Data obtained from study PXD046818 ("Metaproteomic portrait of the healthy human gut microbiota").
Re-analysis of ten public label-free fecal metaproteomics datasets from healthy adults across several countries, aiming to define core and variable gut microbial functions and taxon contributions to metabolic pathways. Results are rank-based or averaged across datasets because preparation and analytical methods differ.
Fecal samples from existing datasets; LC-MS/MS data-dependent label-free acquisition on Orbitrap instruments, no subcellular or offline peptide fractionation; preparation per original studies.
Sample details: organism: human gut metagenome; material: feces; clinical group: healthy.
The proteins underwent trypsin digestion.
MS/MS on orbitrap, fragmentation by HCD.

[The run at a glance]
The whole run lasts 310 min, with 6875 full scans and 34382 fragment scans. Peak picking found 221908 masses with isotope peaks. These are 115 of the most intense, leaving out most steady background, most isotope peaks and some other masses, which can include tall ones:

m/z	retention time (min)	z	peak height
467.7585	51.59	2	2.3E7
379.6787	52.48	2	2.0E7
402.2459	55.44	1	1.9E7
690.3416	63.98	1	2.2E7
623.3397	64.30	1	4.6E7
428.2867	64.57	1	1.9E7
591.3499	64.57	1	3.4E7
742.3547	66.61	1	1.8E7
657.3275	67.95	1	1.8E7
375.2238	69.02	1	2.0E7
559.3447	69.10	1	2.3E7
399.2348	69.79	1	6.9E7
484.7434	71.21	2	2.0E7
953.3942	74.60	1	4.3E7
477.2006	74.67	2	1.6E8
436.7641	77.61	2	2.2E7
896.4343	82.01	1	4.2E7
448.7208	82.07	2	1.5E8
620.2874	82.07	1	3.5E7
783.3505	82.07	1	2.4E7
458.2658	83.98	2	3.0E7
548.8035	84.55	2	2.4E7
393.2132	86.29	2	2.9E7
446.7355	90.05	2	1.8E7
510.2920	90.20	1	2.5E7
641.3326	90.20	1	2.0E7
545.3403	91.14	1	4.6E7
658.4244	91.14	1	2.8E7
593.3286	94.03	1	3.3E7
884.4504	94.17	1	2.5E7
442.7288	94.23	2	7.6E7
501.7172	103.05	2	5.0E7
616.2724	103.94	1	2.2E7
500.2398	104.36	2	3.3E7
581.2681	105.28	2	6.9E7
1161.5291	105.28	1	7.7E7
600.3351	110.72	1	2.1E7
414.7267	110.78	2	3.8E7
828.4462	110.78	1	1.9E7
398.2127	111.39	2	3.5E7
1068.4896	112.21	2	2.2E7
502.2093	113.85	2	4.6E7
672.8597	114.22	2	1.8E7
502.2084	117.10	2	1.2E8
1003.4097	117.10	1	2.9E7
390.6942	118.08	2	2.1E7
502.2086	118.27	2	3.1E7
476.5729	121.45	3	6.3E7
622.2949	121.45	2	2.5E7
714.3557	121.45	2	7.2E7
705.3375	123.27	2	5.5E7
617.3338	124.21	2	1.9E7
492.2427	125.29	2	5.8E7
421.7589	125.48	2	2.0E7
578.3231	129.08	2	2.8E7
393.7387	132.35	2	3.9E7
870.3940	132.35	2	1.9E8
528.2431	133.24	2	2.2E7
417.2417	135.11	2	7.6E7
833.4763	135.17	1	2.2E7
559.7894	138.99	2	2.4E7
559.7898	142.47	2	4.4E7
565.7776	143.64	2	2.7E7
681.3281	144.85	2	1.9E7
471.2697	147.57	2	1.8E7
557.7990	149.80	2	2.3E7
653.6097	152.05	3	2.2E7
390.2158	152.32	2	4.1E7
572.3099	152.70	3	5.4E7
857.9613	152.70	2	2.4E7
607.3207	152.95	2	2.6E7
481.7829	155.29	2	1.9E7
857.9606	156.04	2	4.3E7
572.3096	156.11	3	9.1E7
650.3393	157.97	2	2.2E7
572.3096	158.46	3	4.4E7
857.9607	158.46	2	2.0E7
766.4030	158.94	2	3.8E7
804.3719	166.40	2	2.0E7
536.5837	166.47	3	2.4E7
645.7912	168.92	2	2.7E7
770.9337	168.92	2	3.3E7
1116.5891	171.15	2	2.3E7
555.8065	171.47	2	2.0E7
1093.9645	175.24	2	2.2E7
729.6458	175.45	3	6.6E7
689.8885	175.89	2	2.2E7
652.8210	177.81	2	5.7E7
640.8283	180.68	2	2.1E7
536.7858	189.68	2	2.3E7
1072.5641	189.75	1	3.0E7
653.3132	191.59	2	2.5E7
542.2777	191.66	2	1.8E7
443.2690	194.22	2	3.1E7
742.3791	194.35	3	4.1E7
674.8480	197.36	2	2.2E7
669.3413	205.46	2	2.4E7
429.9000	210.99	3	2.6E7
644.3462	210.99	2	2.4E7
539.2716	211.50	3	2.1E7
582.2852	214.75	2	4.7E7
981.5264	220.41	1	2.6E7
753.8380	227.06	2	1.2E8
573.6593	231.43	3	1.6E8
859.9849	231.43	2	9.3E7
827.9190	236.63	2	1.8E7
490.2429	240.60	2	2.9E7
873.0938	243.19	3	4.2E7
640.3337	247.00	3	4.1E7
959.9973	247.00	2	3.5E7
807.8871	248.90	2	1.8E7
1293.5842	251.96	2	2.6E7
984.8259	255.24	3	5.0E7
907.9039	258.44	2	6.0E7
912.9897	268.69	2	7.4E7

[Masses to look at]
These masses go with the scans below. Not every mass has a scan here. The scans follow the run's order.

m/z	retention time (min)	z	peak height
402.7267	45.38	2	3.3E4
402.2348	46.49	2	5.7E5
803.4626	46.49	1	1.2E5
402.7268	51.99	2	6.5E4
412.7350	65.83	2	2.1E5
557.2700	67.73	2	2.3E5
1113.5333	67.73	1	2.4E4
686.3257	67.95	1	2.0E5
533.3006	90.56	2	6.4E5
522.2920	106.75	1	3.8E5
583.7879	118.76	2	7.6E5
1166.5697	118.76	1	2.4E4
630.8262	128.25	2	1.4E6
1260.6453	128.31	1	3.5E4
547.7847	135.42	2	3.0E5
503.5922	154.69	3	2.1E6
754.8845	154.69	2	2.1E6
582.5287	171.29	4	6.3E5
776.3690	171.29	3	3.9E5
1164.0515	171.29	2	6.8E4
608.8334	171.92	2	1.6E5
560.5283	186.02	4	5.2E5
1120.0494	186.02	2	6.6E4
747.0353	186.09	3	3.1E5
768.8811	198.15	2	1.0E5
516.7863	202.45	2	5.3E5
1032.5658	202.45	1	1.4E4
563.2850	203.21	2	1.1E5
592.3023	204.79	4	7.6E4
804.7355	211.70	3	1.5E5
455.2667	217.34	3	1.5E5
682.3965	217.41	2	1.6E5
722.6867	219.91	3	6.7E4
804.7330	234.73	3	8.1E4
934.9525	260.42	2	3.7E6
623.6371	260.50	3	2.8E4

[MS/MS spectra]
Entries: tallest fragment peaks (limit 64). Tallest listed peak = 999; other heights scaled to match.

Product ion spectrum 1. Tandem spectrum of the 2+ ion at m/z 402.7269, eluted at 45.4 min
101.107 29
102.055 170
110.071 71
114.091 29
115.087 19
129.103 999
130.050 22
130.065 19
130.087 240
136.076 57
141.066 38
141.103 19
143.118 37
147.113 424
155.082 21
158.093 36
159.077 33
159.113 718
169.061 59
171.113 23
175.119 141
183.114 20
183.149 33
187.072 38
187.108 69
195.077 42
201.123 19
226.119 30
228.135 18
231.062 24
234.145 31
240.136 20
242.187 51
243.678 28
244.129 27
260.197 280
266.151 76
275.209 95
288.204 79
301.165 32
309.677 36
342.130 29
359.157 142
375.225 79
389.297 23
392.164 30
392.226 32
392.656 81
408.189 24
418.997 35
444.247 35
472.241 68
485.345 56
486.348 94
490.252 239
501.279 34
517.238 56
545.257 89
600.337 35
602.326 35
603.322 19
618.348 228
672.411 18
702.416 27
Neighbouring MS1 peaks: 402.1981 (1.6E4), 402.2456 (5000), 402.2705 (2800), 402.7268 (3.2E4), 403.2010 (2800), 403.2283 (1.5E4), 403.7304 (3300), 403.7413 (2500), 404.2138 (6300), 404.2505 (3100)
Leading candidate: SVKN(+0.98)DLK, probability 0.99
Peak labels: 101.107 -> imm(K); 129.103 -> y1-H2O; 130.087 -> y1-NH3; 147.113 -> y1; 159.113 -> a2; 187.108 -> b2; 231.062 -> internal N(+0.98)D; 242.187 -> y2-H2O; 244.129 -> internal KN(+0.98); 260.197 -> y2; 301.165 -> y5-NH3²⁺; 309.677 -> y5²⁺; 359.157 -> internal KN(+0.98)D; 375.225 -> y3; 472.241 -> y4-H2O; 490.252 -> y4; 545.257 -> b5; 600.337 -> y5-H2O; 618.348 -> y5

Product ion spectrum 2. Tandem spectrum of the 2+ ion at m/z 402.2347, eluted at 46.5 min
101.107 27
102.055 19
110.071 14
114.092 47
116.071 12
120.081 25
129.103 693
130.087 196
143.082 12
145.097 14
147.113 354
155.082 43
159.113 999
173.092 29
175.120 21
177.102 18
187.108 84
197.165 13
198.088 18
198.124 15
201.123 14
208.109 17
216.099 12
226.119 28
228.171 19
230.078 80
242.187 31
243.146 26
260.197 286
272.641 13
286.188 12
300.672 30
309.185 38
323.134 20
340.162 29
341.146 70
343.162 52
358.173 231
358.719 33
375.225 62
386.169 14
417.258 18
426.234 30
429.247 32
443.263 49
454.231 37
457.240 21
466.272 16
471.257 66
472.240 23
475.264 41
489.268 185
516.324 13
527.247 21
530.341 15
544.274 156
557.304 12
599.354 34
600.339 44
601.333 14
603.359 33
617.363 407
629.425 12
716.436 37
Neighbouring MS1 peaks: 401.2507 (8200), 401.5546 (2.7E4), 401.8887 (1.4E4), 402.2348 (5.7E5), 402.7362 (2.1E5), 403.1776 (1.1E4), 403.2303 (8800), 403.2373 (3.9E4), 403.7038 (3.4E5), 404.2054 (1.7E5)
Compared with scan 1, this peptide measures about 0.98 Da lighter. Shared peaks include that scan's b2, y1, y2 and y3. Moved by the same mass, divided by the ion's charge: that scan's b5 to 544.274, y4 to 489.268, y5 to 617.363, y5²⁺ to 309.185.
Leading candidate: SVKNDLK, probability 0.99
Peak labels: 101.107 -> imm(K); 129.103 -> y1-H2O; 130.087 -> y1-NH3; 147.113 -> y1; 159.113 -> a2; 187.108 -> b2; 228.171 -> internal VK; 230.078 -> internal ND; 242.187 -> y2-H2O; 243.146 -> internal KN; 260.197 -> y2; 272.641 -> b5²⁺; 300.672 -> y5-NH3²⁺; 309.185 -> y5²⁺; 343.162 -> internal NDL; 358.173 -> internal KND; 358.719 -> y6²⁺; 375.225 -> y3; 429.247 -> b4; 457.240 -> internal VKND; 471.257 -> y4-H2O; 472.240 -> y4-NH3; 489.268 -> y4; 527.247 -> b5-NH3; 544.274 -> b5; 599.354 -> y5-H2O; 600.339 -> y5-NH3; 617.363 -> y5; 716.436 -> y6

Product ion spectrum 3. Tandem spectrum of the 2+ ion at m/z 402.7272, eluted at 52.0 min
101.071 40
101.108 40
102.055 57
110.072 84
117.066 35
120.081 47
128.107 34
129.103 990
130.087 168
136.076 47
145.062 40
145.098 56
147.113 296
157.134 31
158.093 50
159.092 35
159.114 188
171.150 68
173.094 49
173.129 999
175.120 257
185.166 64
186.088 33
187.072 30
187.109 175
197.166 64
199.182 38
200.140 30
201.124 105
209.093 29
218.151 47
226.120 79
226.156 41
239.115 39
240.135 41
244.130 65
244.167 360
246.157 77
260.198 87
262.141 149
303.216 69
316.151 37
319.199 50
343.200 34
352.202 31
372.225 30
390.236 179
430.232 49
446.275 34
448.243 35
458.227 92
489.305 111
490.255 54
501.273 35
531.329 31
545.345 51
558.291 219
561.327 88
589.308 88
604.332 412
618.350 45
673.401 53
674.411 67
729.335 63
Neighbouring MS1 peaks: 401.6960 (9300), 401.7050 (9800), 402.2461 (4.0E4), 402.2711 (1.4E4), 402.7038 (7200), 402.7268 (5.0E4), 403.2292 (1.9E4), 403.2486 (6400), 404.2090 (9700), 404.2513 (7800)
Leading candidate: SIDVKDK, probability 0.80; other, probability 0.20
Peak labels: 101.108 -> imm(K); 129.103 -> y1-H2O; 130.087 -> y1-NH3; 147.113 -> y1; 173.129 -> a2; 201.124 -> b2; 244.130 -> y2-H2O; 262.141 -> y2; 316.151 -> b3; 343.200 -> internal DVK; 372.225 -> y3-H2O; 390.236 -> y3; 458.227 -> internal DVKD; 489.305 -> y4; 604.332 -> y5

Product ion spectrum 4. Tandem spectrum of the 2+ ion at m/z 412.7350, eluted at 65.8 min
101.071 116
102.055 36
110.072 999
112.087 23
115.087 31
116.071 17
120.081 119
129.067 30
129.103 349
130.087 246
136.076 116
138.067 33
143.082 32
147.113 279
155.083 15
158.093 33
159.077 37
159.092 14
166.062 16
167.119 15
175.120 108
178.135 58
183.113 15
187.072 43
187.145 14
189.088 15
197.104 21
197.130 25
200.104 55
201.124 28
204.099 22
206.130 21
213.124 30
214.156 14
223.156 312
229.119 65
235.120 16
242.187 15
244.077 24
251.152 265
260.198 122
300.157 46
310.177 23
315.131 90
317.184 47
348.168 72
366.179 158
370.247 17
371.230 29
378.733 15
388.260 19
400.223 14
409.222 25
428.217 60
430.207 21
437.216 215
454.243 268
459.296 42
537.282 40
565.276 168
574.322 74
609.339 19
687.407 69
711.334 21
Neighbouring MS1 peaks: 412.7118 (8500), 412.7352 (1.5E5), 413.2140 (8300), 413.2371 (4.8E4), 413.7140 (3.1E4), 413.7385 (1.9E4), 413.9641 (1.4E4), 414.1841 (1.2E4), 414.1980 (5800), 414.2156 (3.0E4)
Leading candidate: HDIAQLK, probability 0.50; HIDAQLK, probability 0.45
The peaks leave doubt about the order of one residue pair.
Peak labels for the leading candidate: 101.071 -> imm(Q); 110.072 -> imm(H); 129.103 -> y1-H2O; 130.087 -> y1-NH3; 147.113 -> y1; 200.104 -> internal AQ; 201.124 -> internal DI-CO; 229.119 -> internal DI; 242.187 -> y2-H2O; 260.198 -> y2; 300.157 -> internal DIA; 348.168 -> b3-H2O; 366.179 -> b3; 370.247 -> y3-H2O; 371.230 -> y3-NH3; 388.260 -> y3; 409.222 -> a4; 428.217 -> internal DIAQ; 437.216 -> b4; 459.296 -> y4; 537.282 -> a5; 565.276 -> b5; 687.407 -> y6

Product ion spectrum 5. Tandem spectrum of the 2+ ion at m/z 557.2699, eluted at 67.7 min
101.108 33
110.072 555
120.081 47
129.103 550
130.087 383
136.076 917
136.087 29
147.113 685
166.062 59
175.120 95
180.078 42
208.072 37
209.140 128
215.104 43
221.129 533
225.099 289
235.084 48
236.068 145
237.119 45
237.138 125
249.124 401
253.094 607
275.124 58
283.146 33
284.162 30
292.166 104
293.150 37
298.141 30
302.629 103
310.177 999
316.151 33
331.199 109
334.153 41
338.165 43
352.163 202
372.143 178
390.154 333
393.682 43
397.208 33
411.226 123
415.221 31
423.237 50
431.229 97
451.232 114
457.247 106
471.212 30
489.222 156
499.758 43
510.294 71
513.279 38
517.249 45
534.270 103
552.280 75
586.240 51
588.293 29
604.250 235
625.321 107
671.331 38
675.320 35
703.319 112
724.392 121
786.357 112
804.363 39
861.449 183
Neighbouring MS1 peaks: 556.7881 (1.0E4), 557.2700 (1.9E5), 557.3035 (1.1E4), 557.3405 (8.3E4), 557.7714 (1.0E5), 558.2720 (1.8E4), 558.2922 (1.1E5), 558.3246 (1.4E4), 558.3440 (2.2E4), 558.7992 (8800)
Leading candidate: DHHVDVTYK, probability 0.99
Peak labels: 101.108 -> imm(K); 110.072 -> imm(H); 129.103 -> y1-H2O; 130.087 -> y1-NH3; 136.076 -> imm(Y); 147.113 -> y1; 209.140 -> internal HV-CO; 215.104 -> internal VD; 225.099 -> a2; 235.084 -> b2-H2O; 237.138 -> internal HV; 253.094 -> b2; 275.124 -> internal HH; 292.166 -> y2-H2O; 293.150 -> y2-NH3; 298.141 -> internal DVT-H2O; 302.629 -> b5²⁺; 310.177 -> y2; 316.151 -> internal DVT; 352.163 -> b6²⁺; 372.143 -> b3-H2O; 390.154 -> b3; 393.682 -> b7-H2O²⁺; 411.226 -> y3; 415.221 -> internal VDVT; 431.229 -> y7²⁺; 451.232 -> internal HVDV; 471.212 -> b4-H2O; 489.222 -> b4; 499.758 -> y8²⁺; 510.294 -> y4; 586.240 -> b5-H2O; 604.250 -> b5; 625.321 -> y5; 675.320 -> a6; 703.319 -> b6; 724.392 -> y6; 786.357 -> b7-H2O; 804.363 -> b7; 861.449 -> y7

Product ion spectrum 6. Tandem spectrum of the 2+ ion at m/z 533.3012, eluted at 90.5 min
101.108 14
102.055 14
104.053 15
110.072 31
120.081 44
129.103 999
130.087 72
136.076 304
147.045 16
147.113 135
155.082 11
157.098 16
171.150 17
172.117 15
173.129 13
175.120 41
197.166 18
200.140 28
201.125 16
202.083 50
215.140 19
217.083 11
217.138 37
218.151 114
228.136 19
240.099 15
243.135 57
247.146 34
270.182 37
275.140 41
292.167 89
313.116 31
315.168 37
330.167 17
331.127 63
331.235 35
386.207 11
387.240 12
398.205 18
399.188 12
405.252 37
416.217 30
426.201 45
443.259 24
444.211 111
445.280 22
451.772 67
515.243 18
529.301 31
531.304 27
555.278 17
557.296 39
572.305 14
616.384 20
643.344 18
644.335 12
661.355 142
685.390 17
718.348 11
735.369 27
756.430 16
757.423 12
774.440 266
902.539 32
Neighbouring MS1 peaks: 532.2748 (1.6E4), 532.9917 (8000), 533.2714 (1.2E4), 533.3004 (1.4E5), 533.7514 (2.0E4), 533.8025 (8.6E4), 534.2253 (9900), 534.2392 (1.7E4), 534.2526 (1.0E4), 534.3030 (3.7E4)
Leading candidate: KGTPTSYIAK, probability 0.85; other, probability 0.15
Peak labels: 101.108 -> a1; 129.103 -> y1-H2O; 130.087 -> y1-NH3; 136.076 -> imm(Y); 147.113 -> y1; 200.140 -> y2-H2O; 201.125 -> y2-NH3; 218.151 -> y2; 331.235 -> y3; 416.217 -> b8-NH3²⁺; 555.278 -> b6-NH3; 572.305 -> b6; 718.348 -> b7-NH3; 735.369 -> b7

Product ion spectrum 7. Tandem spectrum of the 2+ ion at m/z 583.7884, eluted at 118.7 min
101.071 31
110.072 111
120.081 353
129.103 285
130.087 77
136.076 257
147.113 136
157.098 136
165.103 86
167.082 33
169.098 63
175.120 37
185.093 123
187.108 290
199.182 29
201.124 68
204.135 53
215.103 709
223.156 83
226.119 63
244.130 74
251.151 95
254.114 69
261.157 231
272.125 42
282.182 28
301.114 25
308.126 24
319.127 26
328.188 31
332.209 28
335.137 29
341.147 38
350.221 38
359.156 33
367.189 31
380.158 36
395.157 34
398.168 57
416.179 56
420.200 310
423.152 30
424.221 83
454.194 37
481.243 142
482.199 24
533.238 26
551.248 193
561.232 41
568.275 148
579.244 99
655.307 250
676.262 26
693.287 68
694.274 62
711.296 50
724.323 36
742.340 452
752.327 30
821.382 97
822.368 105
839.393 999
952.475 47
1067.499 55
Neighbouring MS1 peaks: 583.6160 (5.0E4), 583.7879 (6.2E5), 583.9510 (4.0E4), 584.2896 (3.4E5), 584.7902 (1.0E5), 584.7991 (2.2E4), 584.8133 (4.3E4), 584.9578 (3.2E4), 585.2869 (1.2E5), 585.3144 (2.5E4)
Leading candidate: VDIPSSSGYNK, probability 0.99
Peak labels: 129.103 -> y1-H2O; 130.087 -> y1-NH3; 136.076 -> imm(Y); 147.113 -> y1; 157.098 -> internal PS-CO; 167.082 -> internal PS-H2O; 185.093 -> internal PS; 187.108 -> a2; 215.103 -> b2; 244.130 -> y2-NH3; 254.114 -> internal PSS-H2O; 261.157 -> y2; 272.125 -> internal PSS; 308.126 -> internal SGY; 319.127 -> internal SSSG; 328.188 -> b3; 335.137 -> internal GYN; 359.156 -> internal PSSS; 395.157 -> internal SSGY; 416.179 -> internal PSSSG; 420.200 -> y8²⁺; 424.221 -> y3; 481.243 -> y4; 551.248 -> y5-NH3; 568.275 -> y5; 579.244 -> internal PSSSGY; 655.307 -> y6; 724.323 -> y7-H2O; 742.340 -> y7; 821.382 -> y8-H2O; 822.368 -> y8-NH3; 839.393 -> y8; 952.475 -> y9; 1067.499 -> y10

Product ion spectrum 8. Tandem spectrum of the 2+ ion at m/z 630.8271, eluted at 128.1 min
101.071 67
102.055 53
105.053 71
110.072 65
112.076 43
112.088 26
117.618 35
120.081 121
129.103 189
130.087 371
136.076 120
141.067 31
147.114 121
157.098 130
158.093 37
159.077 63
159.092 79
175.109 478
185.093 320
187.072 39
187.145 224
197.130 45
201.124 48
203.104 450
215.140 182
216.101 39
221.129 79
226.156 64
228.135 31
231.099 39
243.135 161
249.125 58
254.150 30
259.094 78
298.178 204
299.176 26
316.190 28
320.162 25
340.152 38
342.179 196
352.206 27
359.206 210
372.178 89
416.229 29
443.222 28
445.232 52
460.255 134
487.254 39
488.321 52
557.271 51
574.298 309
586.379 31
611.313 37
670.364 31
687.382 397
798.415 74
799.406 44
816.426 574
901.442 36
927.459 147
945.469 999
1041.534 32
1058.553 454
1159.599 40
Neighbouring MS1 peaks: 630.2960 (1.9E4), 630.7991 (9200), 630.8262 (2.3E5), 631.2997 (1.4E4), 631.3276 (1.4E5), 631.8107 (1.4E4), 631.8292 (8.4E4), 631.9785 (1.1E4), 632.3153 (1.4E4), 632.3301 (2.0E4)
Leading candidate: TTIEELNTPSR, probability 0.99
Peak labels: 102.055 -> imm(E); 112.088 -> imm(R-NH3); 158.093 -> y1-NH3; 175.109 -> a2; 185.093 -> b2-H2O; 187.145 -> internal TI-CO; 197.130 -> internal TI-H2O; 203.104 -> b2; 215.140 -> internal TI; 216.101 -> internal NT; 228.135 -> internal LN; 231.099 -> internal EE-CO; 243.135 -> internal IE; 259.094 -> internal EE; 298.178 -> b3-H2O; 316.190 -> b3; 342.179 -> y3-NH3; 359.206 -> y3; 372.178 -> internal IEE; 445.232 -> b4; 460.255 -> y4; 557.271 -> y5-NH3; 574.298 -> y5; 687.382 -> y6; 798.415 -> y7-H2O; 799.406 -> y7-NH3; 816.426 -> y7; 927.459 -> y8-H2O; 945.469 -> y8; 1041.534 -> y9-NH3; 1058.553 -> y9; 1159.599 -> y10

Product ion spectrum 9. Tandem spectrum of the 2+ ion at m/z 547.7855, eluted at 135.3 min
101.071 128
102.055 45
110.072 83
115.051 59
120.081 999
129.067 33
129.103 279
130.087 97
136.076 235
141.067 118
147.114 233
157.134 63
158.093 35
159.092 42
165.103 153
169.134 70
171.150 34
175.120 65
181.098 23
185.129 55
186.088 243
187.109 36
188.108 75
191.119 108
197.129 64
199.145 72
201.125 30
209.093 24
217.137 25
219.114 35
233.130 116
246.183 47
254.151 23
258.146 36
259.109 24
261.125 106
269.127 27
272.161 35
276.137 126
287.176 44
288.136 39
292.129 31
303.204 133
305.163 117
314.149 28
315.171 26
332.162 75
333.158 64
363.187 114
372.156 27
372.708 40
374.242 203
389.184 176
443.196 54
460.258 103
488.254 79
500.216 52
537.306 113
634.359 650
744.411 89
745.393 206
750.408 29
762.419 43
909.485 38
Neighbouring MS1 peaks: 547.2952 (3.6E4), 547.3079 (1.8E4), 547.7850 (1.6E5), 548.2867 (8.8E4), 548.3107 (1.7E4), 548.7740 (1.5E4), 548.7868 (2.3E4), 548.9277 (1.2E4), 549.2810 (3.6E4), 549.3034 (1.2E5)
Leading candidate: not identified

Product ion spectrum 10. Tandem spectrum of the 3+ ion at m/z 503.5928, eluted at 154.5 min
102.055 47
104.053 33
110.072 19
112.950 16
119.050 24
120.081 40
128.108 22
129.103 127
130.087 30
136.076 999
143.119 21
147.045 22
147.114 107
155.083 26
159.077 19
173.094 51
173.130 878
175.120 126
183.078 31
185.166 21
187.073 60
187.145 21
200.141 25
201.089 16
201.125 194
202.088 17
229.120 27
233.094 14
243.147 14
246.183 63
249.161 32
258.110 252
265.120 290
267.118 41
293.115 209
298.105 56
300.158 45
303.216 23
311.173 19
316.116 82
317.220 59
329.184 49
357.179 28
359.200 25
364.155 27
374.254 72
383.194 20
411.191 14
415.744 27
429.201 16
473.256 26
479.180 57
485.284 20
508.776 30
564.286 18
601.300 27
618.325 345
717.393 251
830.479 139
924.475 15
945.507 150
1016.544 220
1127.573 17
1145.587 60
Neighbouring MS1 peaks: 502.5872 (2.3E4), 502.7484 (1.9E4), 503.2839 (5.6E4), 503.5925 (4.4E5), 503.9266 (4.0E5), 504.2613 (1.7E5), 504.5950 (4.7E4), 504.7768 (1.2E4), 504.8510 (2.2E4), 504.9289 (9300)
Leading candidate: SLYEADLVDEAKR, probability 0.99
Peak labels: 102.055 -> imm(E); 136.076 -> imm(Y); 159.077 -> internal AD-CO; 173.094 -> internal EA-CO; 173.130 -> a2; 175.120 -> y1; 183.078 -> internal EA-H2O; 187.073 -> internal AD; 200.141 -> internal AK; 201.089 -> internal EA; 201.125 -> b2; 229.120 -> internal DL; 243.147 -> y4-H2O²⁺; 265.120 -> internal YE-CO; 293.115 -> internal YE; 298.105 -> internal EAD-H2O; 300.158 -> internal ADL; 303.216 -> y2; 311.173 -> internal EAK-H2O; 316.116 -> internal EAD; 329.184 -> internal EAK; 359.200 -> y6²⁺; 364.155 -> internal YEA; 374.254 -> y3; 415.744 -> y7²⁺; 429.201 -> internal EADL; 473.256 -> y8²⁺; 479.180 -> internal YEAD; 485.284 -> y4-H2O; 508.776 -> y9²⁺; 564.286 -> y10-H2O²⁺; 601.300 -> y5-NH3; 618.325 -> y5; 717.393 -> y6; 830.479 -> y7; 945.507 -> y8; 1016.544 -> y9; 1127.573 -> y10-H2O; 1145.587 -> y10

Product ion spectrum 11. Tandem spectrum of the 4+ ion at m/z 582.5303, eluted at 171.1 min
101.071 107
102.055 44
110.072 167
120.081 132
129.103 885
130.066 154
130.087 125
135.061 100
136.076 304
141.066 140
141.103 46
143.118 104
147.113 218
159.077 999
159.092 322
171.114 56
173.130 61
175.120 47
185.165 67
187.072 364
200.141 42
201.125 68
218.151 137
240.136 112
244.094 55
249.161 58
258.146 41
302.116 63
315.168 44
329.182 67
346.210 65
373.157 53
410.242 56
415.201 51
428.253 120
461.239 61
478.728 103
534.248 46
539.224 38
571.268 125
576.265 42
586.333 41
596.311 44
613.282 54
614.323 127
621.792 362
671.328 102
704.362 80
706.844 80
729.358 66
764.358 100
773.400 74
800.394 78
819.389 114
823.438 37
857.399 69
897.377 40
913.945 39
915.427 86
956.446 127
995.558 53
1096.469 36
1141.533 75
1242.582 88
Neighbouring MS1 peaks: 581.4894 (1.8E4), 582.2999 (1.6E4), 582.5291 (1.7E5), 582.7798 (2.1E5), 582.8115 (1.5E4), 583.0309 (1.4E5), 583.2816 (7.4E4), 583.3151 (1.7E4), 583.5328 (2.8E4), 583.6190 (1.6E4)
Leading candidate: DAGEKLWDAVTGQHDKDDQAK, probability 0.99
Peak labels: 101.071 -> imm(Q); 102.055 -> imm(E); 110.072 -> imm(H); 129.103 -> y1-H2O; 130.087 -> y1-NH3; 143.118 -> internal AV-CO; 147.113 -> y1; 159.077 -> a2; 159.092 -> imm(W); 171.114 -> internal AV; 187.072 -> b2; 200.141 -> y2-H2O; 201.125 -> y2-NH3; 218.151 -> y2; 240.136 -> internal EK-H2O; 244.094 -> b3; 258.146 -> internal EK; 302.116 -> internal WD; 315.168 -> internal GEK; 329.182 -> y3-NH3; 346.210 -> y3; 415.201 -> internal LWD; 428.253 -> internal GEKL; 461.239 -> y4; 478.728 -> y8²⁺; 534.248 -> y9-NH3²⁺; 571.268 -> y10²⁺; 576.265 -> y5; 596.311 -> b6-H2O; 613.282 -> y11-NH3²⁺; 614.323 -> b6; 621.792 -> y11²⁺; 671.328 -> y12²⁺; 704.362 -> y6; 706.844 -> y13²⁺; 764.358 -> y14²⁺; 800.394 -> b7; 819.389 -> y7; 857.399 -> y15²⁺; 913.945 -> y16²⁺; 915.427 -> b8; 956.446 -> y8; 1141.533 -> y10; 1242.582 -> y11

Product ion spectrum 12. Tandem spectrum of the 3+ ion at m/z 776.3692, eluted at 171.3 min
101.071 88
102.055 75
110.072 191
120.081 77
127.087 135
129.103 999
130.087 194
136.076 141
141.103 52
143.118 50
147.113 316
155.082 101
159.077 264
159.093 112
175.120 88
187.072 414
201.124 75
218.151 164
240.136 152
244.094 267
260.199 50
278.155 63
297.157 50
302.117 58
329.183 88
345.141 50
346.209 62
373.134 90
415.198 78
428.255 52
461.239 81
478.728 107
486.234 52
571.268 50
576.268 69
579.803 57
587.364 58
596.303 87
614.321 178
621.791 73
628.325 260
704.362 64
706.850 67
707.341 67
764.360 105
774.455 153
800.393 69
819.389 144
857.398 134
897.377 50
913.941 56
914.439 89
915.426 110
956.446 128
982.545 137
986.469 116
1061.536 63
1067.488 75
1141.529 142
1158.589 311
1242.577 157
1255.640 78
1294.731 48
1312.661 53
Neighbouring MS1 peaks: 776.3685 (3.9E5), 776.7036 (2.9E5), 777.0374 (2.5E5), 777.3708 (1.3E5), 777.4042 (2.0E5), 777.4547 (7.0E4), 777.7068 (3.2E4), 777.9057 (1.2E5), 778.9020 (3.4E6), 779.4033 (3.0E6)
Same neutral mass as scan 11, at another charge and at about the same time. Shared peaks include that scan's y10, y10²⁺, y11, y11²⁺, y13²⁺, y14²⁺, y15²⁺ and y16²⁺.
Leading candidate: DAGEKLWDAVTGQHDKDDQAK, probability 0.99
Peak labels: 101.071 -> imm(Q); 102.055 -> imm(E); 110.072 -> imm(H); 129.103 -> y1-H2O; 130.087 -> y1-NH3; 147.113 -> y1; 159.077 -> a2; 159.093 -> imm(W); 187.072 -> b2; 201.124 -> y2-NH3; 218.151 -> y2; 244.094 -> b3; 302.117 -> internal WD; 329.183 -> y3-NH3; 345.141 -> a4; 346.209 -> y3; 373.134 -> b4; 415.198 -> internal LWD; 428.255 -> internal GEKL; 461.239 -> y4; 478.728 -> y8²⁺; 486.234 -> internal LWDA; 571.268 -> y10²⁺; 576.268 -> y5; 596.303 -> b6-H2O; 614.321 -> b6; 621.791 -> y11²⁺; 704.362 -> y6; 706.850 -> y13²⁺; 764.360 -> y14²⁺; 800.393 -> b7; 819.389 -> y7; 857.398 -> y15²⁺; 913.941 -> y16²⁺; 914.439 -> y16²⁺ M+1; 915.426 -> b8; 956.446 -> y8; 986.469 -> b9; 1067.488 -> y9-NH3; 1141.529 -> y10; 1242.577 -> y11

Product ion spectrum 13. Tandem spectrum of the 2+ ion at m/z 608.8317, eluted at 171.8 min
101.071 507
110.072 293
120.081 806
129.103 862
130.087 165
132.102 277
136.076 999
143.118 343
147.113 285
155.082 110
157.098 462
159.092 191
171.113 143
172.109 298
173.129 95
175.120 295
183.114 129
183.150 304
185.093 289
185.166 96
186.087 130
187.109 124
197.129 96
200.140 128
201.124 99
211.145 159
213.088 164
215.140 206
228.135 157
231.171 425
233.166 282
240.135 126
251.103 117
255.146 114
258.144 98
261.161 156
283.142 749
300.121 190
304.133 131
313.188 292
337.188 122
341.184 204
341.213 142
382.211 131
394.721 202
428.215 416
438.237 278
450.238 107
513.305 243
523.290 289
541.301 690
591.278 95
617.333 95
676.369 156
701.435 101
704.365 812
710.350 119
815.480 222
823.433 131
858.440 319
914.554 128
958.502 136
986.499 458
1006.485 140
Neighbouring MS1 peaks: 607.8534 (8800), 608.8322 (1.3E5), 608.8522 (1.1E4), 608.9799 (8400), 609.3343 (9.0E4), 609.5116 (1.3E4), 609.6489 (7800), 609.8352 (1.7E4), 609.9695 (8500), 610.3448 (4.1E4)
Leading candidate: SPDKIYPGQVL, probability 0.99
Peak labels: 101.071 -> imm(Q); 132.102 -> y1; 136.076 -> imm(Y); 157.098 -> a2; 185.093 -> b2; 231.171 -> y2; 283.142 -> internal PGQ; 300.121 -> b3; 341.184 -> internal PDK; 382.211 -> internal PGQV; 428.215 -> b4; 513.305 -> y5; 523.290 -> b5-H2O; 541.301 -> b5; 617.333 -> internal PDKIY; 676.369 -> y6; 704.365 -> b6; 858.440 -> b8; 958.502 -> a9; 986.499 -> b9

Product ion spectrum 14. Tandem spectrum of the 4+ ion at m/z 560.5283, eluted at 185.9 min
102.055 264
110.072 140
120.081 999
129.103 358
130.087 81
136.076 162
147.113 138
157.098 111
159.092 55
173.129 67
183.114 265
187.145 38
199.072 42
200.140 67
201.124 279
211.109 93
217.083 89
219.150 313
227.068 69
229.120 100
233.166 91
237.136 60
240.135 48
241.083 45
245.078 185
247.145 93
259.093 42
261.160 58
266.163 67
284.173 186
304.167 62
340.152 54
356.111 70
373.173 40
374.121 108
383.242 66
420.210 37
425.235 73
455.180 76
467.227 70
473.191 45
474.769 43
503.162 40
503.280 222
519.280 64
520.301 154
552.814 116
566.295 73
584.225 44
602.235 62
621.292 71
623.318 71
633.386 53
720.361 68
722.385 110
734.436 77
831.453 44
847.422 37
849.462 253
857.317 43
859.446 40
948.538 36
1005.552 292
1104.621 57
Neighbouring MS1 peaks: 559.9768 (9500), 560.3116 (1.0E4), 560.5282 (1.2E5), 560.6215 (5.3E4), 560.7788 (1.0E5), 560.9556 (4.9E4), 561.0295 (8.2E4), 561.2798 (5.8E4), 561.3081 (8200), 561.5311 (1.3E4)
Leading candidate: EVEDEEGSLFVGVDTIHVHK, probability 0.99
Peak labels: 102.055 -> a1; 110.072 -> imm(H); 120.081 -> imm(F); 129.103 -> y1-H2O; 130.087 -> y1-NH3; 147.113 -> y1; 157.098 -> internal VG; 199.072 -> internal DT-H2O; 201.124 -> a2; 211.109 -> b2-H2O; 217.083 -> internal DT; 219.150 -> internal FV-CO; 227.068 -> internal ED-H2O; 229.120 -> b2; 233.166 -> internal LF-CO; 237.136 -> internal HV; 241.083 -> internal EE-H2O; 245.078 -> internal ED; 247.145 -> internal FV; 259.093 -> internal EE; 261.160 -> internal LF; 266.163 -> y2-H2O; 284.173 -> y2; 304.167 -> internal FVG; 340.152 -> b3-H2O; 356.111 -> internal EDE-H2O; 373.173 -> internal GVDT; 374.121 -> internal EDE; 383.242 -> y3; 425.235 -> y7²⁺; 455.180 -> b4-H2O; 467.227 -> internal DTIH; 473.191 -> b4; 474.769 -> y8²⁺; 503.162 -> internal EDEE; 503.280 -> y9²⁺; 520.301 -> y4; 552.814 -> y10²⁺; 584.225 -> b5-H2O; 602.235 -> b5; 633.386 -> y5; 734.436 -> y6; 831.453 -> y7-H2O; 849.462 -> y7; 857.317 -> b8-H2O; 948.538 -> y8; 1005.552 -> y9; 1104.621 -> y10

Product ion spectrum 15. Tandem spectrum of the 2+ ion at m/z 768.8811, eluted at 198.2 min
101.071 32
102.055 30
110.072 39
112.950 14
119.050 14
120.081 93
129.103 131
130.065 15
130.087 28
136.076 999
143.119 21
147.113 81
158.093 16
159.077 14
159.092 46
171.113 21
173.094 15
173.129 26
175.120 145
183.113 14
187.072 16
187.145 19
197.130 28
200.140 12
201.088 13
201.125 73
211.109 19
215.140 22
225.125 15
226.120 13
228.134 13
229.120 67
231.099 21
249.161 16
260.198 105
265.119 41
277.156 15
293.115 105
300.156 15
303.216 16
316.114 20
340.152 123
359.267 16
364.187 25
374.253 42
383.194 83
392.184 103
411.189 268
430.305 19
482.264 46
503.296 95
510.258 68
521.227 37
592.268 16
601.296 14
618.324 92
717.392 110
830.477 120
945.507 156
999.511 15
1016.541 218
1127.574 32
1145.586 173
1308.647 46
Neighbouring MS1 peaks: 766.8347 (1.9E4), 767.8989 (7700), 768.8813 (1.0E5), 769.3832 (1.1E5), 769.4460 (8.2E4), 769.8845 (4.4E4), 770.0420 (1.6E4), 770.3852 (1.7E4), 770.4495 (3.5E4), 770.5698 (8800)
Against scan 10, the neutral mass is about 27.99 Da heavier. Shared peaks include scan 10's y2, y3, y5, y6, y7, y8, y9 and y10. Shifted by that mass: that scan's b2 to 229.120.
Leading candidate: (+27.99)-SLYEADLVDEAKR, probability 0.70; S(+27.99)LYEADLVDEAKR, probability 0.15
The peaks do not settle the modification site.
Peak labels for the leading candidate: 102.055 -> imm(E); 136.076 -> imm(Y); 158.093 -> y1-NH3; 159.077 -> internal AD-CO; 173.094 -> internal EA-CO; 175.120 -> y1; 187.072 -> internal AD; 200.140 -> internal AK; 201.088 -> internal EA; 201.125 -> a2; 211.109 -> b2-H2O; 229.120 -> b2; 249.161 -> internal LY-CO; 265.119 -> internal YE-CO; 277.156 -> internal LY; 293.115 -> internal YE; 300.156 -> internal ADL; 303.216 -> y2; 316.114 -> internal EAD; 364.187 -> a3; 374.253 -> y3; 392.184 -> b3; 503.296 -> y4; 521.227 -> b4; 592.268 -> b5; 601.296 -> y5-NH3; 618.324 -> y5; 717.392 -> y6; 830.477 -> y7; 945.507 -> y8; 999.511 -> y9-NH3; 1016.541 -> y9; 1127.574 -> y10-H2O; 1145.586 -> y10; 1308.647 -> y11

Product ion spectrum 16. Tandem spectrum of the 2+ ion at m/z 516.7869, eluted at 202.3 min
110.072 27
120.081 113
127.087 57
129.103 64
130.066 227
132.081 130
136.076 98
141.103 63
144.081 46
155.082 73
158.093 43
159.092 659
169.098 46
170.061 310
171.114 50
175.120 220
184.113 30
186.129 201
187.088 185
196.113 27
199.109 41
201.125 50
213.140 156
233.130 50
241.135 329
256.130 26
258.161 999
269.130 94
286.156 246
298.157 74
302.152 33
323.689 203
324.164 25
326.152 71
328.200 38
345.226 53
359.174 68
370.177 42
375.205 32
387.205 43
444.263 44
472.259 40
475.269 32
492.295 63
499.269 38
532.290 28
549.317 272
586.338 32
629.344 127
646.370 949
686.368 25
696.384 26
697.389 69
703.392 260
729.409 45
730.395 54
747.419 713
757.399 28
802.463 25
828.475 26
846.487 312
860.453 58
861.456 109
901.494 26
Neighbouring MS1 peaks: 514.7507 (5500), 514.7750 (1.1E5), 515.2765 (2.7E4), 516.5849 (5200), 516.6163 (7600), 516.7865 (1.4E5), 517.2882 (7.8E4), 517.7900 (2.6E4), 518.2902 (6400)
Leading candidate: WVTPGFGLR, probability 0.99
Peak labels: 120.081 -> imm(F); 127.087 -> internal PG-CO; 155.082 -> internal PG; 158.093 -> y1-NH3; 159.092 -> imm(W); 171.114 -> internal GL; 175.120 -> y1; 199.109 -> internal TP; 201.125 -> internal VT; 256.130 -> internal TPG; 258.161 -> a2; 286.156 -> b2; 302.152 -> internal PGF; 323.689 -> y6²⁺; 328.200 -> y3-NH3; 345.226 -> y3; 359.174 -> internal PGFG; 375.205 -> internal GFGL; 387.205 -> b3; 472.259 -> internal PGFGL; 475.269 -> y4-NH3; 492.295 -> y4; 532.290 -> y5-NH3; 549.317 -> y5; 629.344 -> y6-NH3; 646.370 -> y6; 729.409 -> y7-H2O; 730.395 -> y7-NH3; 747.419 -> y7; 828.475 -> y8-H2O; 846.487 -> y8

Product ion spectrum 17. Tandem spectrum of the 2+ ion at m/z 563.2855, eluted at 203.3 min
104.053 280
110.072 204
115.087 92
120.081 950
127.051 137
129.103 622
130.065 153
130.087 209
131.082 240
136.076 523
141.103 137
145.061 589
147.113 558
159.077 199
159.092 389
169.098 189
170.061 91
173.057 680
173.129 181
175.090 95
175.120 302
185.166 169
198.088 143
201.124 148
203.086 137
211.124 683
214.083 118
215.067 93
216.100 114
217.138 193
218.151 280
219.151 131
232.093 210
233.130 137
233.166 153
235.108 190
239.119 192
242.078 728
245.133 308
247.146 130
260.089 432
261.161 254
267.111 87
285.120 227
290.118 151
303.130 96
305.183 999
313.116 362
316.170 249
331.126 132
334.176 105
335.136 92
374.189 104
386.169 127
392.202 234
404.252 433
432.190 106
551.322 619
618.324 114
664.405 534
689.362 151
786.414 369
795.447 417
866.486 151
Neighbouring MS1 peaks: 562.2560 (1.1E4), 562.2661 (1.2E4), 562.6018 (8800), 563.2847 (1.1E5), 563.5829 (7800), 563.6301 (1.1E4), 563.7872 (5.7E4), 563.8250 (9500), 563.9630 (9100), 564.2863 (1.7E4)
Leading candidate: no peptide assigned

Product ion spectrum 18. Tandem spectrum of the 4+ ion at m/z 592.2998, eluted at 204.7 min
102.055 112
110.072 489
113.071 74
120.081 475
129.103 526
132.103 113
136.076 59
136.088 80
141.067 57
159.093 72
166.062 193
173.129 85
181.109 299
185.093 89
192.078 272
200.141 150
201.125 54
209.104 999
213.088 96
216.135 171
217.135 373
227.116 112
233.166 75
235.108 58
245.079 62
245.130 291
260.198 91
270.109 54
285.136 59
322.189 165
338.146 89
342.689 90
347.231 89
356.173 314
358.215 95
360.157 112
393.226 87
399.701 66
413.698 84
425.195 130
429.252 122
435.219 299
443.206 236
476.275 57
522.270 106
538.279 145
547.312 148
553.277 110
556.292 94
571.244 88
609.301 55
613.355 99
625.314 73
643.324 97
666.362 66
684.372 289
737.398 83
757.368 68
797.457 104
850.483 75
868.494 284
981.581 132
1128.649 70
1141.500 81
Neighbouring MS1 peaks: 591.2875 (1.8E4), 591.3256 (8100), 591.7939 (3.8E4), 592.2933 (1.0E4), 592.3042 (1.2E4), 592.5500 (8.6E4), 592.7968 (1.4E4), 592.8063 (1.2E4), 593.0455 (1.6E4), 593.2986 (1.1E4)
Leading candidate: AHFSISNS(-18.01)AEDPFIAIHAESKL, probability 0.75; AHFSISNSAE(-18.01)DPFIAIHAESKL, probability 0.10; other, probability 0.15
The peaks do not settle the modification site.
Peak labels for the leading candidate: 102.055 -> imm(E); 110.072 -> imm(H); 113.071 -> internal S(-18.01)A-CO; 120.081 -> imm(F); 132.103 -> y1; 141.067 -> internal S(-18.01)A; 173.129 -> internal SI-CO; 181.109 -> a2; 185.093 -> internal DP-CO; 201.125 -> internal SI; 209.104 -> b2; 213.088 -> internal DP; 216.135 -> internal SK; 217.135 -> internal PF-CO; 235.108 -> internal FS; 245.079 -> internal ED; 245.130 -> internal PF; 260.198 -> y2; 270.109 -> internal S(-18.01)AE; 285.136 -> internal HF; 322.189 -> internal AIH; 338.146 -> internal HAE; 342.689 -> y6²⁺; 347.231 -> y3; 356.173 -> b3; 358.215 -> internal PFI; 360.157 -> internal DPF; 393.226 -> internal AIHA; 413.698 -> b8²⁺; 425.195 -> b4-H2O; 429.252 -> internal PFIA; 443.206 -> b4; 476.275 -> y4; 538.279 -> b5-H2O; 547.312 -> y5; 556.292 -> b5; 613.355 -> y11²⁺; 625.314 -> b6-H2O; 643.324 -> b6; 666.362 -> y6-H2O; 684.372 -> y6; 757.368 -> b7; 797.457 -> y7; 850.483 -> y8-H2O; 868.494 -> y8; 981.581 -> y9; 1128.649 -> y10; 1141.500 -> b11

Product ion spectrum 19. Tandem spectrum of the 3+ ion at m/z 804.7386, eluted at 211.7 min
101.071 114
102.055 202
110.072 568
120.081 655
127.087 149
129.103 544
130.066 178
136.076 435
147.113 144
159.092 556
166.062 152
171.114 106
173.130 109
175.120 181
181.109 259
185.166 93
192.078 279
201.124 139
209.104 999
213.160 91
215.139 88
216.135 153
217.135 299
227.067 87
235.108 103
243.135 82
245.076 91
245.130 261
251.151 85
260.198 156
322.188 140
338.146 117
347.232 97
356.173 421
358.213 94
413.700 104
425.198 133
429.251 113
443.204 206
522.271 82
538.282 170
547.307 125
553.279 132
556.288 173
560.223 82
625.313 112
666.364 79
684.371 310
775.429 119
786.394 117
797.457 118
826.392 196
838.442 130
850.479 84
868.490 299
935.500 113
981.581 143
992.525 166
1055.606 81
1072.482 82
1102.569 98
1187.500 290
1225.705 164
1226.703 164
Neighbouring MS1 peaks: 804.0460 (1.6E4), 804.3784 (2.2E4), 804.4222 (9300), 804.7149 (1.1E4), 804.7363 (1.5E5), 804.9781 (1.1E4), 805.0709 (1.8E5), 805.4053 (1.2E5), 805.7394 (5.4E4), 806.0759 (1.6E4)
Leading candidate: AHFSISNS(+27.99)AEDPFIAIHAESKL, probability 0.65; AHFSIS(+27.99)NSAEDPFIAIHAESKL, probability 0.10; other, probability 0.25
The peaks do not settle the modification site.
Peak labels for the leading candidate: 102.055 -> imm(E); 110.072 -> imm(H); 120.081 -> imm(F); 173.130 -> internal SI-CO; 181.109 -> a2; 201.124 -> internal SI; 209.104 -> b2; 216.135 -> internal SK; 217.135 -> internal PF-CO; 227.067 -> internal ED-H2O; 235.108 -> internal FS; 245.076 -> internal ED; 245.130 -> internal PF; 251.151 -> internal IH; 260.198 -> y2; 322.188 -> internal AIH; 338.146 -> internal HAE; 347.232 -> y3; 356.173 -> b3; 358.213 -> internal PFI; 425.198 -> b4-H2O; 429.251 -> internal PFIA; 443.204 -> b4; 538.282 -> b5-H2O; 547.307 -> y5; 556.288 -> b5; 625.313 -> b6-H2O; 666.364 -> y6-H2O; 684.371 -> y6; 797.457 -> y7; 850.479 -> y8-H2O; 868.490 -> y8; 981.581 -> y9; 1072.482 -> b10; 1187.500 -> b11; 1225.705 -> y11; 1226.703 -> y11 M+1

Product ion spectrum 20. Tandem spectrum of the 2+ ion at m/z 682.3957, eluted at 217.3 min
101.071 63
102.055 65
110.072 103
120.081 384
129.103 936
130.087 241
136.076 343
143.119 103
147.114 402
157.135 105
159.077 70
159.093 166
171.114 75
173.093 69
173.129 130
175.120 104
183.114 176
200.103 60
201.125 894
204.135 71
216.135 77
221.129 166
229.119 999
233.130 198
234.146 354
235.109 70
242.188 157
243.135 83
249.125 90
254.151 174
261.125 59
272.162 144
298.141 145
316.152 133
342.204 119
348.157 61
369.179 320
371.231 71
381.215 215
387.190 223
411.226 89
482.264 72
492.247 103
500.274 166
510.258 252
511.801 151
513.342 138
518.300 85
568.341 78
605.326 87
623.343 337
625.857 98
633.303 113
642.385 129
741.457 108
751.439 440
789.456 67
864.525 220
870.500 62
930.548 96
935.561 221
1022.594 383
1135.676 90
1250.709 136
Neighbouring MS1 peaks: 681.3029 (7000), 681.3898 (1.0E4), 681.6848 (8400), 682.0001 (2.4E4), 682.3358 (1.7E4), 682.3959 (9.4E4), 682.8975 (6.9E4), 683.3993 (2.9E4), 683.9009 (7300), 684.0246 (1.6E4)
Leading candidate: IDLSAIKIEFSK, probability 0.99
Peak labels: 102.055 -> imm(E); 120.081 -> imm(F); 129.103 -> y1-H2O; 130.087 -> y1-NH3; 147.114 -> y1; 159.077 -> internal SA; 201.125 -> a2; 216.135 -> y2-H2O; 229.119 -> b2; 234.146 -> y2; 235.109 -> internal FS; 242.188 -> internal IK; 243.135 -> internal IE; 254.151 -> internal LSA-H2O; 272.162 -> internal LSA; 298.141 -> internal DLS-H2O; 316.152 -> internal DLS; 342.204 -> b3; 371.231 -> b7²⁺; 381.215 -> y3; 387.190 -> internal DLSA; 411.226 -> b4-H2O; 482.264 -> b5-H2O; 492.247 -> y4-H2O; 500.274 -> b5; 510.258 -> y4; 511.801 -> y9²⁺; 518.300 -> internal KIEF; 568.341 -> y10²⁺; 623.343 -> y5; 625.857 -> y11²⁺; 741.457 -> b7; 751.439 -> y6; 864.525 -> y7; 935.561 -> y8; 1022.594 -> y9; 1135.676 -> y10; 1250.709 -> y11

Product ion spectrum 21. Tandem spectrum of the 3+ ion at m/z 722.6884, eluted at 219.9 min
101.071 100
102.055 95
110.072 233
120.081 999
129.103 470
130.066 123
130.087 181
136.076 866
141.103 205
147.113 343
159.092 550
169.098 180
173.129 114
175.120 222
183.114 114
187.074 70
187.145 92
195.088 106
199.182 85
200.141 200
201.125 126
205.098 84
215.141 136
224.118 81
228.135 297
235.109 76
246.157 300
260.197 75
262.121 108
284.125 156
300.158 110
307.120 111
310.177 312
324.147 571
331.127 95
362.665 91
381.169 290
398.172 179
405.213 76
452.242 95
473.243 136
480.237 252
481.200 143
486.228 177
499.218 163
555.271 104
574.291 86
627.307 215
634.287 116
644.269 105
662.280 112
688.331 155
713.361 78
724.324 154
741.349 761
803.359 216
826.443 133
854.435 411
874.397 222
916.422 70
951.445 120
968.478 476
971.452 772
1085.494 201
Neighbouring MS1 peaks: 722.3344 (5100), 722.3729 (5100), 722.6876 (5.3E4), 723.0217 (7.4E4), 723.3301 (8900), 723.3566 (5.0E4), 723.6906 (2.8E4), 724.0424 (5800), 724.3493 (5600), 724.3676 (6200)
Leading candidate: WHGVFNLNINPADNTYYK, probability 0.99
Peak labels: 110.072 -> imm(H); 120.081 -> imm(F); 129.103 -> y1-H2O; 130.087 -> y1-NH3; 136.076 -> imm(Y); 141.103 -> internal PA-CO; 147.113 -> y1; 159.092 -> imm(W); 169.098 -> internal PA; 187.074 -> internal AD; 195.088 -> internal HG; 200.141 -> internal NL-CO; 228.135 -> internal NL; 262.121 -> internal FN; 284.125 -> internal PAD; 310.177 -> y2; 324.147 -> b2; 331.127 -> internal DNT; 362.665 -> b6-NH3²⁺; 381.169 -> b3; 398.172 -> internal NPAD; 452.242 -> a4; 473.243 -> y3; 480.237 -> b4; 486.228 -> y8²⁺; 499.218 -> internal PADNT; 574.291 -> y4; 627.307 -> b5; 662.280 -> internal PADNTY; 688.331 -> y5; 713.361 -> y12²⁺; 724.324 -> b6-NH3; 741.349 -> b6; 803.359 -> y6; 826.443 -> a7; 854.435 -> b7; 874.397 -> y7; 951.445 -> b8-NH3; 968.478 -> b8; 971.452 -> y8; 1085.494 -> y9

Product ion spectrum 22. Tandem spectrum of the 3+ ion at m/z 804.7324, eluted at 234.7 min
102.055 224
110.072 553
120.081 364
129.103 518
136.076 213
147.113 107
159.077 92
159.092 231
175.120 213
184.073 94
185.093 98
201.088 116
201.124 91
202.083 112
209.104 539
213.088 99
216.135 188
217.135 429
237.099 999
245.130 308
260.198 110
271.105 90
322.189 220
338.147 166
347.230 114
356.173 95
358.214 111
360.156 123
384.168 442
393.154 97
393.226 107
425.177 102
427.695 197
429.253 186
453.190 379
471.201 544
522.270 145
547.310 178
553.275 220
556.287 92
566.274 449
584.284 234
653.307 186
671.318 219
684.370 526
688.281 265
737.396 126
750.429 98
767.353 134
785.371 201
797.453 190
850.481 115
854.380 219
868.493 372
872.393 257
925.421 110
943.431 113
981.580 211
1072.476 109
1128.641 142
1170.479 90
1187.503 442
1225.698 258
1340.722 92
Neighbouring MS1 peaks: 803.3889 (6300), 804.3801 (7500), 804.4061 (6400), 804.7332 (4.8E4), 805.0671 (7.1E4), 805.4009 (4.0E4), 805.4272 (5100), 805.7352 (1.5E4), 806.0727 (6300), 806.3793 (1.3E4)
Leading candidate: (+27.99)-AHFSISNSAEDPFIAIHAESKL, probability 0.90
Peak labels: 102.055 -> imm(E); 110.072 -> imm(H); 120.081 -> imm(F); 159.077 -> internal SA; 184.073 -> internal SN-H2O; 185.093 -> internal DP-CO; 201.088 -> internal AE; 201.124 -> internal SI; 202.083 -> internal SN; 209.104 -> a2; 213.088 -> internal DP; 216.135 -> internal SK; 217.135 -> internal PF-CO; 237.099 -> b2; 245.130 -> internal PF; 260.198 -> y2; 322.189 -> internal AIH; 338.147 -> internal HAE; 347.230 -> y3; 356.173 -> a3; 358.214 -> internal PFI; 360.156 -> internal DPF; 384.168 -> b3; 393.226 -> internal AIHA; 425.177 -> internal HAES; 427.695 -> b8-H2O²⁺; 429.253 -> internal PFIA; 453.190 -> b4-H2O; 471.201 -> b4; 547.310 -> y5; 556.287 -> a5; 566.274 -> b5-H2O; 584.284 -> b5; 653.307 -> b6-H2O; 671.318 -> b6; 684.370 -> y6; 767.353 -> b7-H2O; 797.453 -> y7; 850.481 -> y8-H2O; 854.380 -> b8-H2O; 868.493 -> y8; 872.393 -> b8; 925.421 -> b9-H2O; 943.431 -> b9; 981.580 -> y9; 1072.476 -> b10; 1128.641 -> y10; 1170.479 -> b11-NH3; 1187.503 -> b11; 1225.698 -> y11; 1340.722 -> y12

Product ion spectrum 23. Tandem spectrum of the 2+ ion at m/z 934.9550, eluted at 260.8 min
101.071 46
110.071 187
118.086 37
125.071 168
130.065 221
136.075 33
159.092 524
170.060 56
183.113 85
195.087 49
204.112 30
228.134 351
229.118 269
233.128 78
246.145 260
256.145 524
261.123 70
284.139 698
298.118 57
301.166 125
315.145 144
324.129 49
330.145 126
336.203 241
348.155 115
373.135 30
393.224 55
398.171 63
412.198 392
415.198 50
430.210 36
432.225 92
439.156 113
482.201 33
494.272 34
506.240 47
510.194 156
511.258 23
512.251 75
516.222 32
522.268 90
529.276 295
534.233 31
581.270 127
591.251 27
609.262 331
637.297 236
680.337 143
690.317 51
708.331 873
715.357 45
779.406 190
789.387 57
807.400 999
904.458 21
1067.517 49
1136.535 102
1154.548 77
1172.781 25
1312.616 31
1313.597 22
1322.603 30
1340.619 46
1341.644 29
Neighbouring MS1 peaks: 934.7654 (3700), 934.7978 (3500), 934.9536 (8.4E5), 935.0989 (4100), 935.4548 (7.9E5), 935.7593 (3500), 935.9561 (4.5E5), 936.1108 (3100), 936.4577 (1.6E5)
Leading candidate: VVHGEDAVPYSWPWQV, probability 0.99
Peak labels: 101.071 -> imm(Q); 110.071 -> imm(H); 118.086 -> y1; 136.075 -> imm(Y); 159.092 -> imm(W); 195.087 -> internal HG; 228.134 -> y2-H2O; 229.118 -> y2-NH3; 233.128 -> internal PY-CO; 246.145 -> y2; 256.145 -> internal WP-CO; 261.123 -> internal PY; 284.139 -> internal WP; 315.145 -> internal WQ; 324.129 -> internal HGE; 330.145 -> internal PYS-H2O; 336.203 -> b3; 348.155 -> internal PYS; 373.135 -> internal GEDA; 393.224 -> b4; 412.198 -> internal PWQ; 415.198 -> y3-NH3; 432.225 -> y3; 439.156 -> internal HGED; 494.272 -> a5; 512.251 -> y4-NH3; 522.268 -> b5; 529.276 -> y4; 534.233 -> internal PYSW; 637.297 -> b6; 680.337 -> a7; 690.317 -> b7-H2O; 708.331 -> b7; 715.357 -> y5; 779.406 -> a8; 789.387 -> b8-H2O; 807.400 -> b8; 904.458 -> b9; 1067.517 -> b10; 1136.535 -> b11-H2O; 1154.548 -> b11; 1340.619 -> b12

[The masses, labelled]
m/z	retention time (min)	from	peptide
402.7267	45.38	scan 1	SVKN(+0.98)DLK
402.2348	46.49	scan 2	SVKNDLK
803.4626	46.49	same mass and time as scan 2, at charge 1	SVKNDLK
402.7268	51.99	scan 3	SIDVKDK (uncertain)
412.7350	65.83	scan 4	HDIAQLK (uncertain)
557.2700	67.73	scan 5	DHHVDVTYK
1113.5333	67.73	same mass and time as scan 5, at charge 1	DHHVDVTYK
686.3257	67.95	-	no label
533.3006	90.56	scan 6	KGTPTSYIAK
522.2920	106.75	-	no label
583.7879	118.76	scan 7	VDIPSSSGYNK
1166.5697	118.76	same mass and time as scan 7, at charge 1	VDIPSSSGYNK
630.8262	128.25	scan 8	TTIEELNTPSR
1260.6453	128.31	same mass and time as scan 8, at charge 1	TTIEELNTPSR
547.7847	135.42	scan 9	no label
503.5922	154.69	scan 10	SLYEADLVDEAKR
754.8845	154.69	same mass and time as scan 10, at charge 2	SLYEADLVDEAKR
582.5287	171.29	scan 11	DAGEKLWDAVTGQHDKDDQAK
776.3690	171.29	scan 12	DAGEKLWDAVTGQHDKDDQAK
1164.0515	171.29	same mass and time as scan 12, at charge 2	DAGEKLWDAVTGQHDKDDQAK
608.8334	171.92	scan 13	SPDKIYPGQVL
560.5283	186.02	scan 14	EVEDEEGSLFVGVDTIHVHK
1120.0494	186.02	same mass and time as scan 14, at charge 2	EVEDEEGSLFVGVDTIHVHK
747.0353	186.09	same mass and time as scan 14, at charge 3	EVEDEEGSLFVGVDTIHVHK
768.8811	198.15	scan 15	(+27.99)-SLYEADLVDEAKR (site uncertain)
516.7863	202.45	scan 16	WVTPGFGLR
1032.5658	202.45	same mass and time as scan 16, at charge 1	WVTPGFGLR
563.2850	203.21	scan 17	no label
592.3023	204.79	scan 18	AHFSISNS(-18.01)AEDPFIAIHAESKL (site uncertain)
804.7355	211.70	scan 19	AHFSISNS(+27.99)AEDPFIAIHAESKL (uncertain)
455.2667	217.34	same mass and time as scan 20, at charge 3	IDLSAIKIEFSK
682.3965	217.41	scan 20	IDLSAIKIEFSK
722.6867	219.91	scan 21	WHGVFNLNINPADNTYYK
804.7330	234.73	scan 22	(+27.99)-AHFSISNSAEDPFIAIHAESKL
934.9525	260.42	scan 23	VVHGEDAVPYSWPWQV
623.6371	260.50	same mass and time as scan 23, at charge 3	VVHGEDAVPYSWPWQV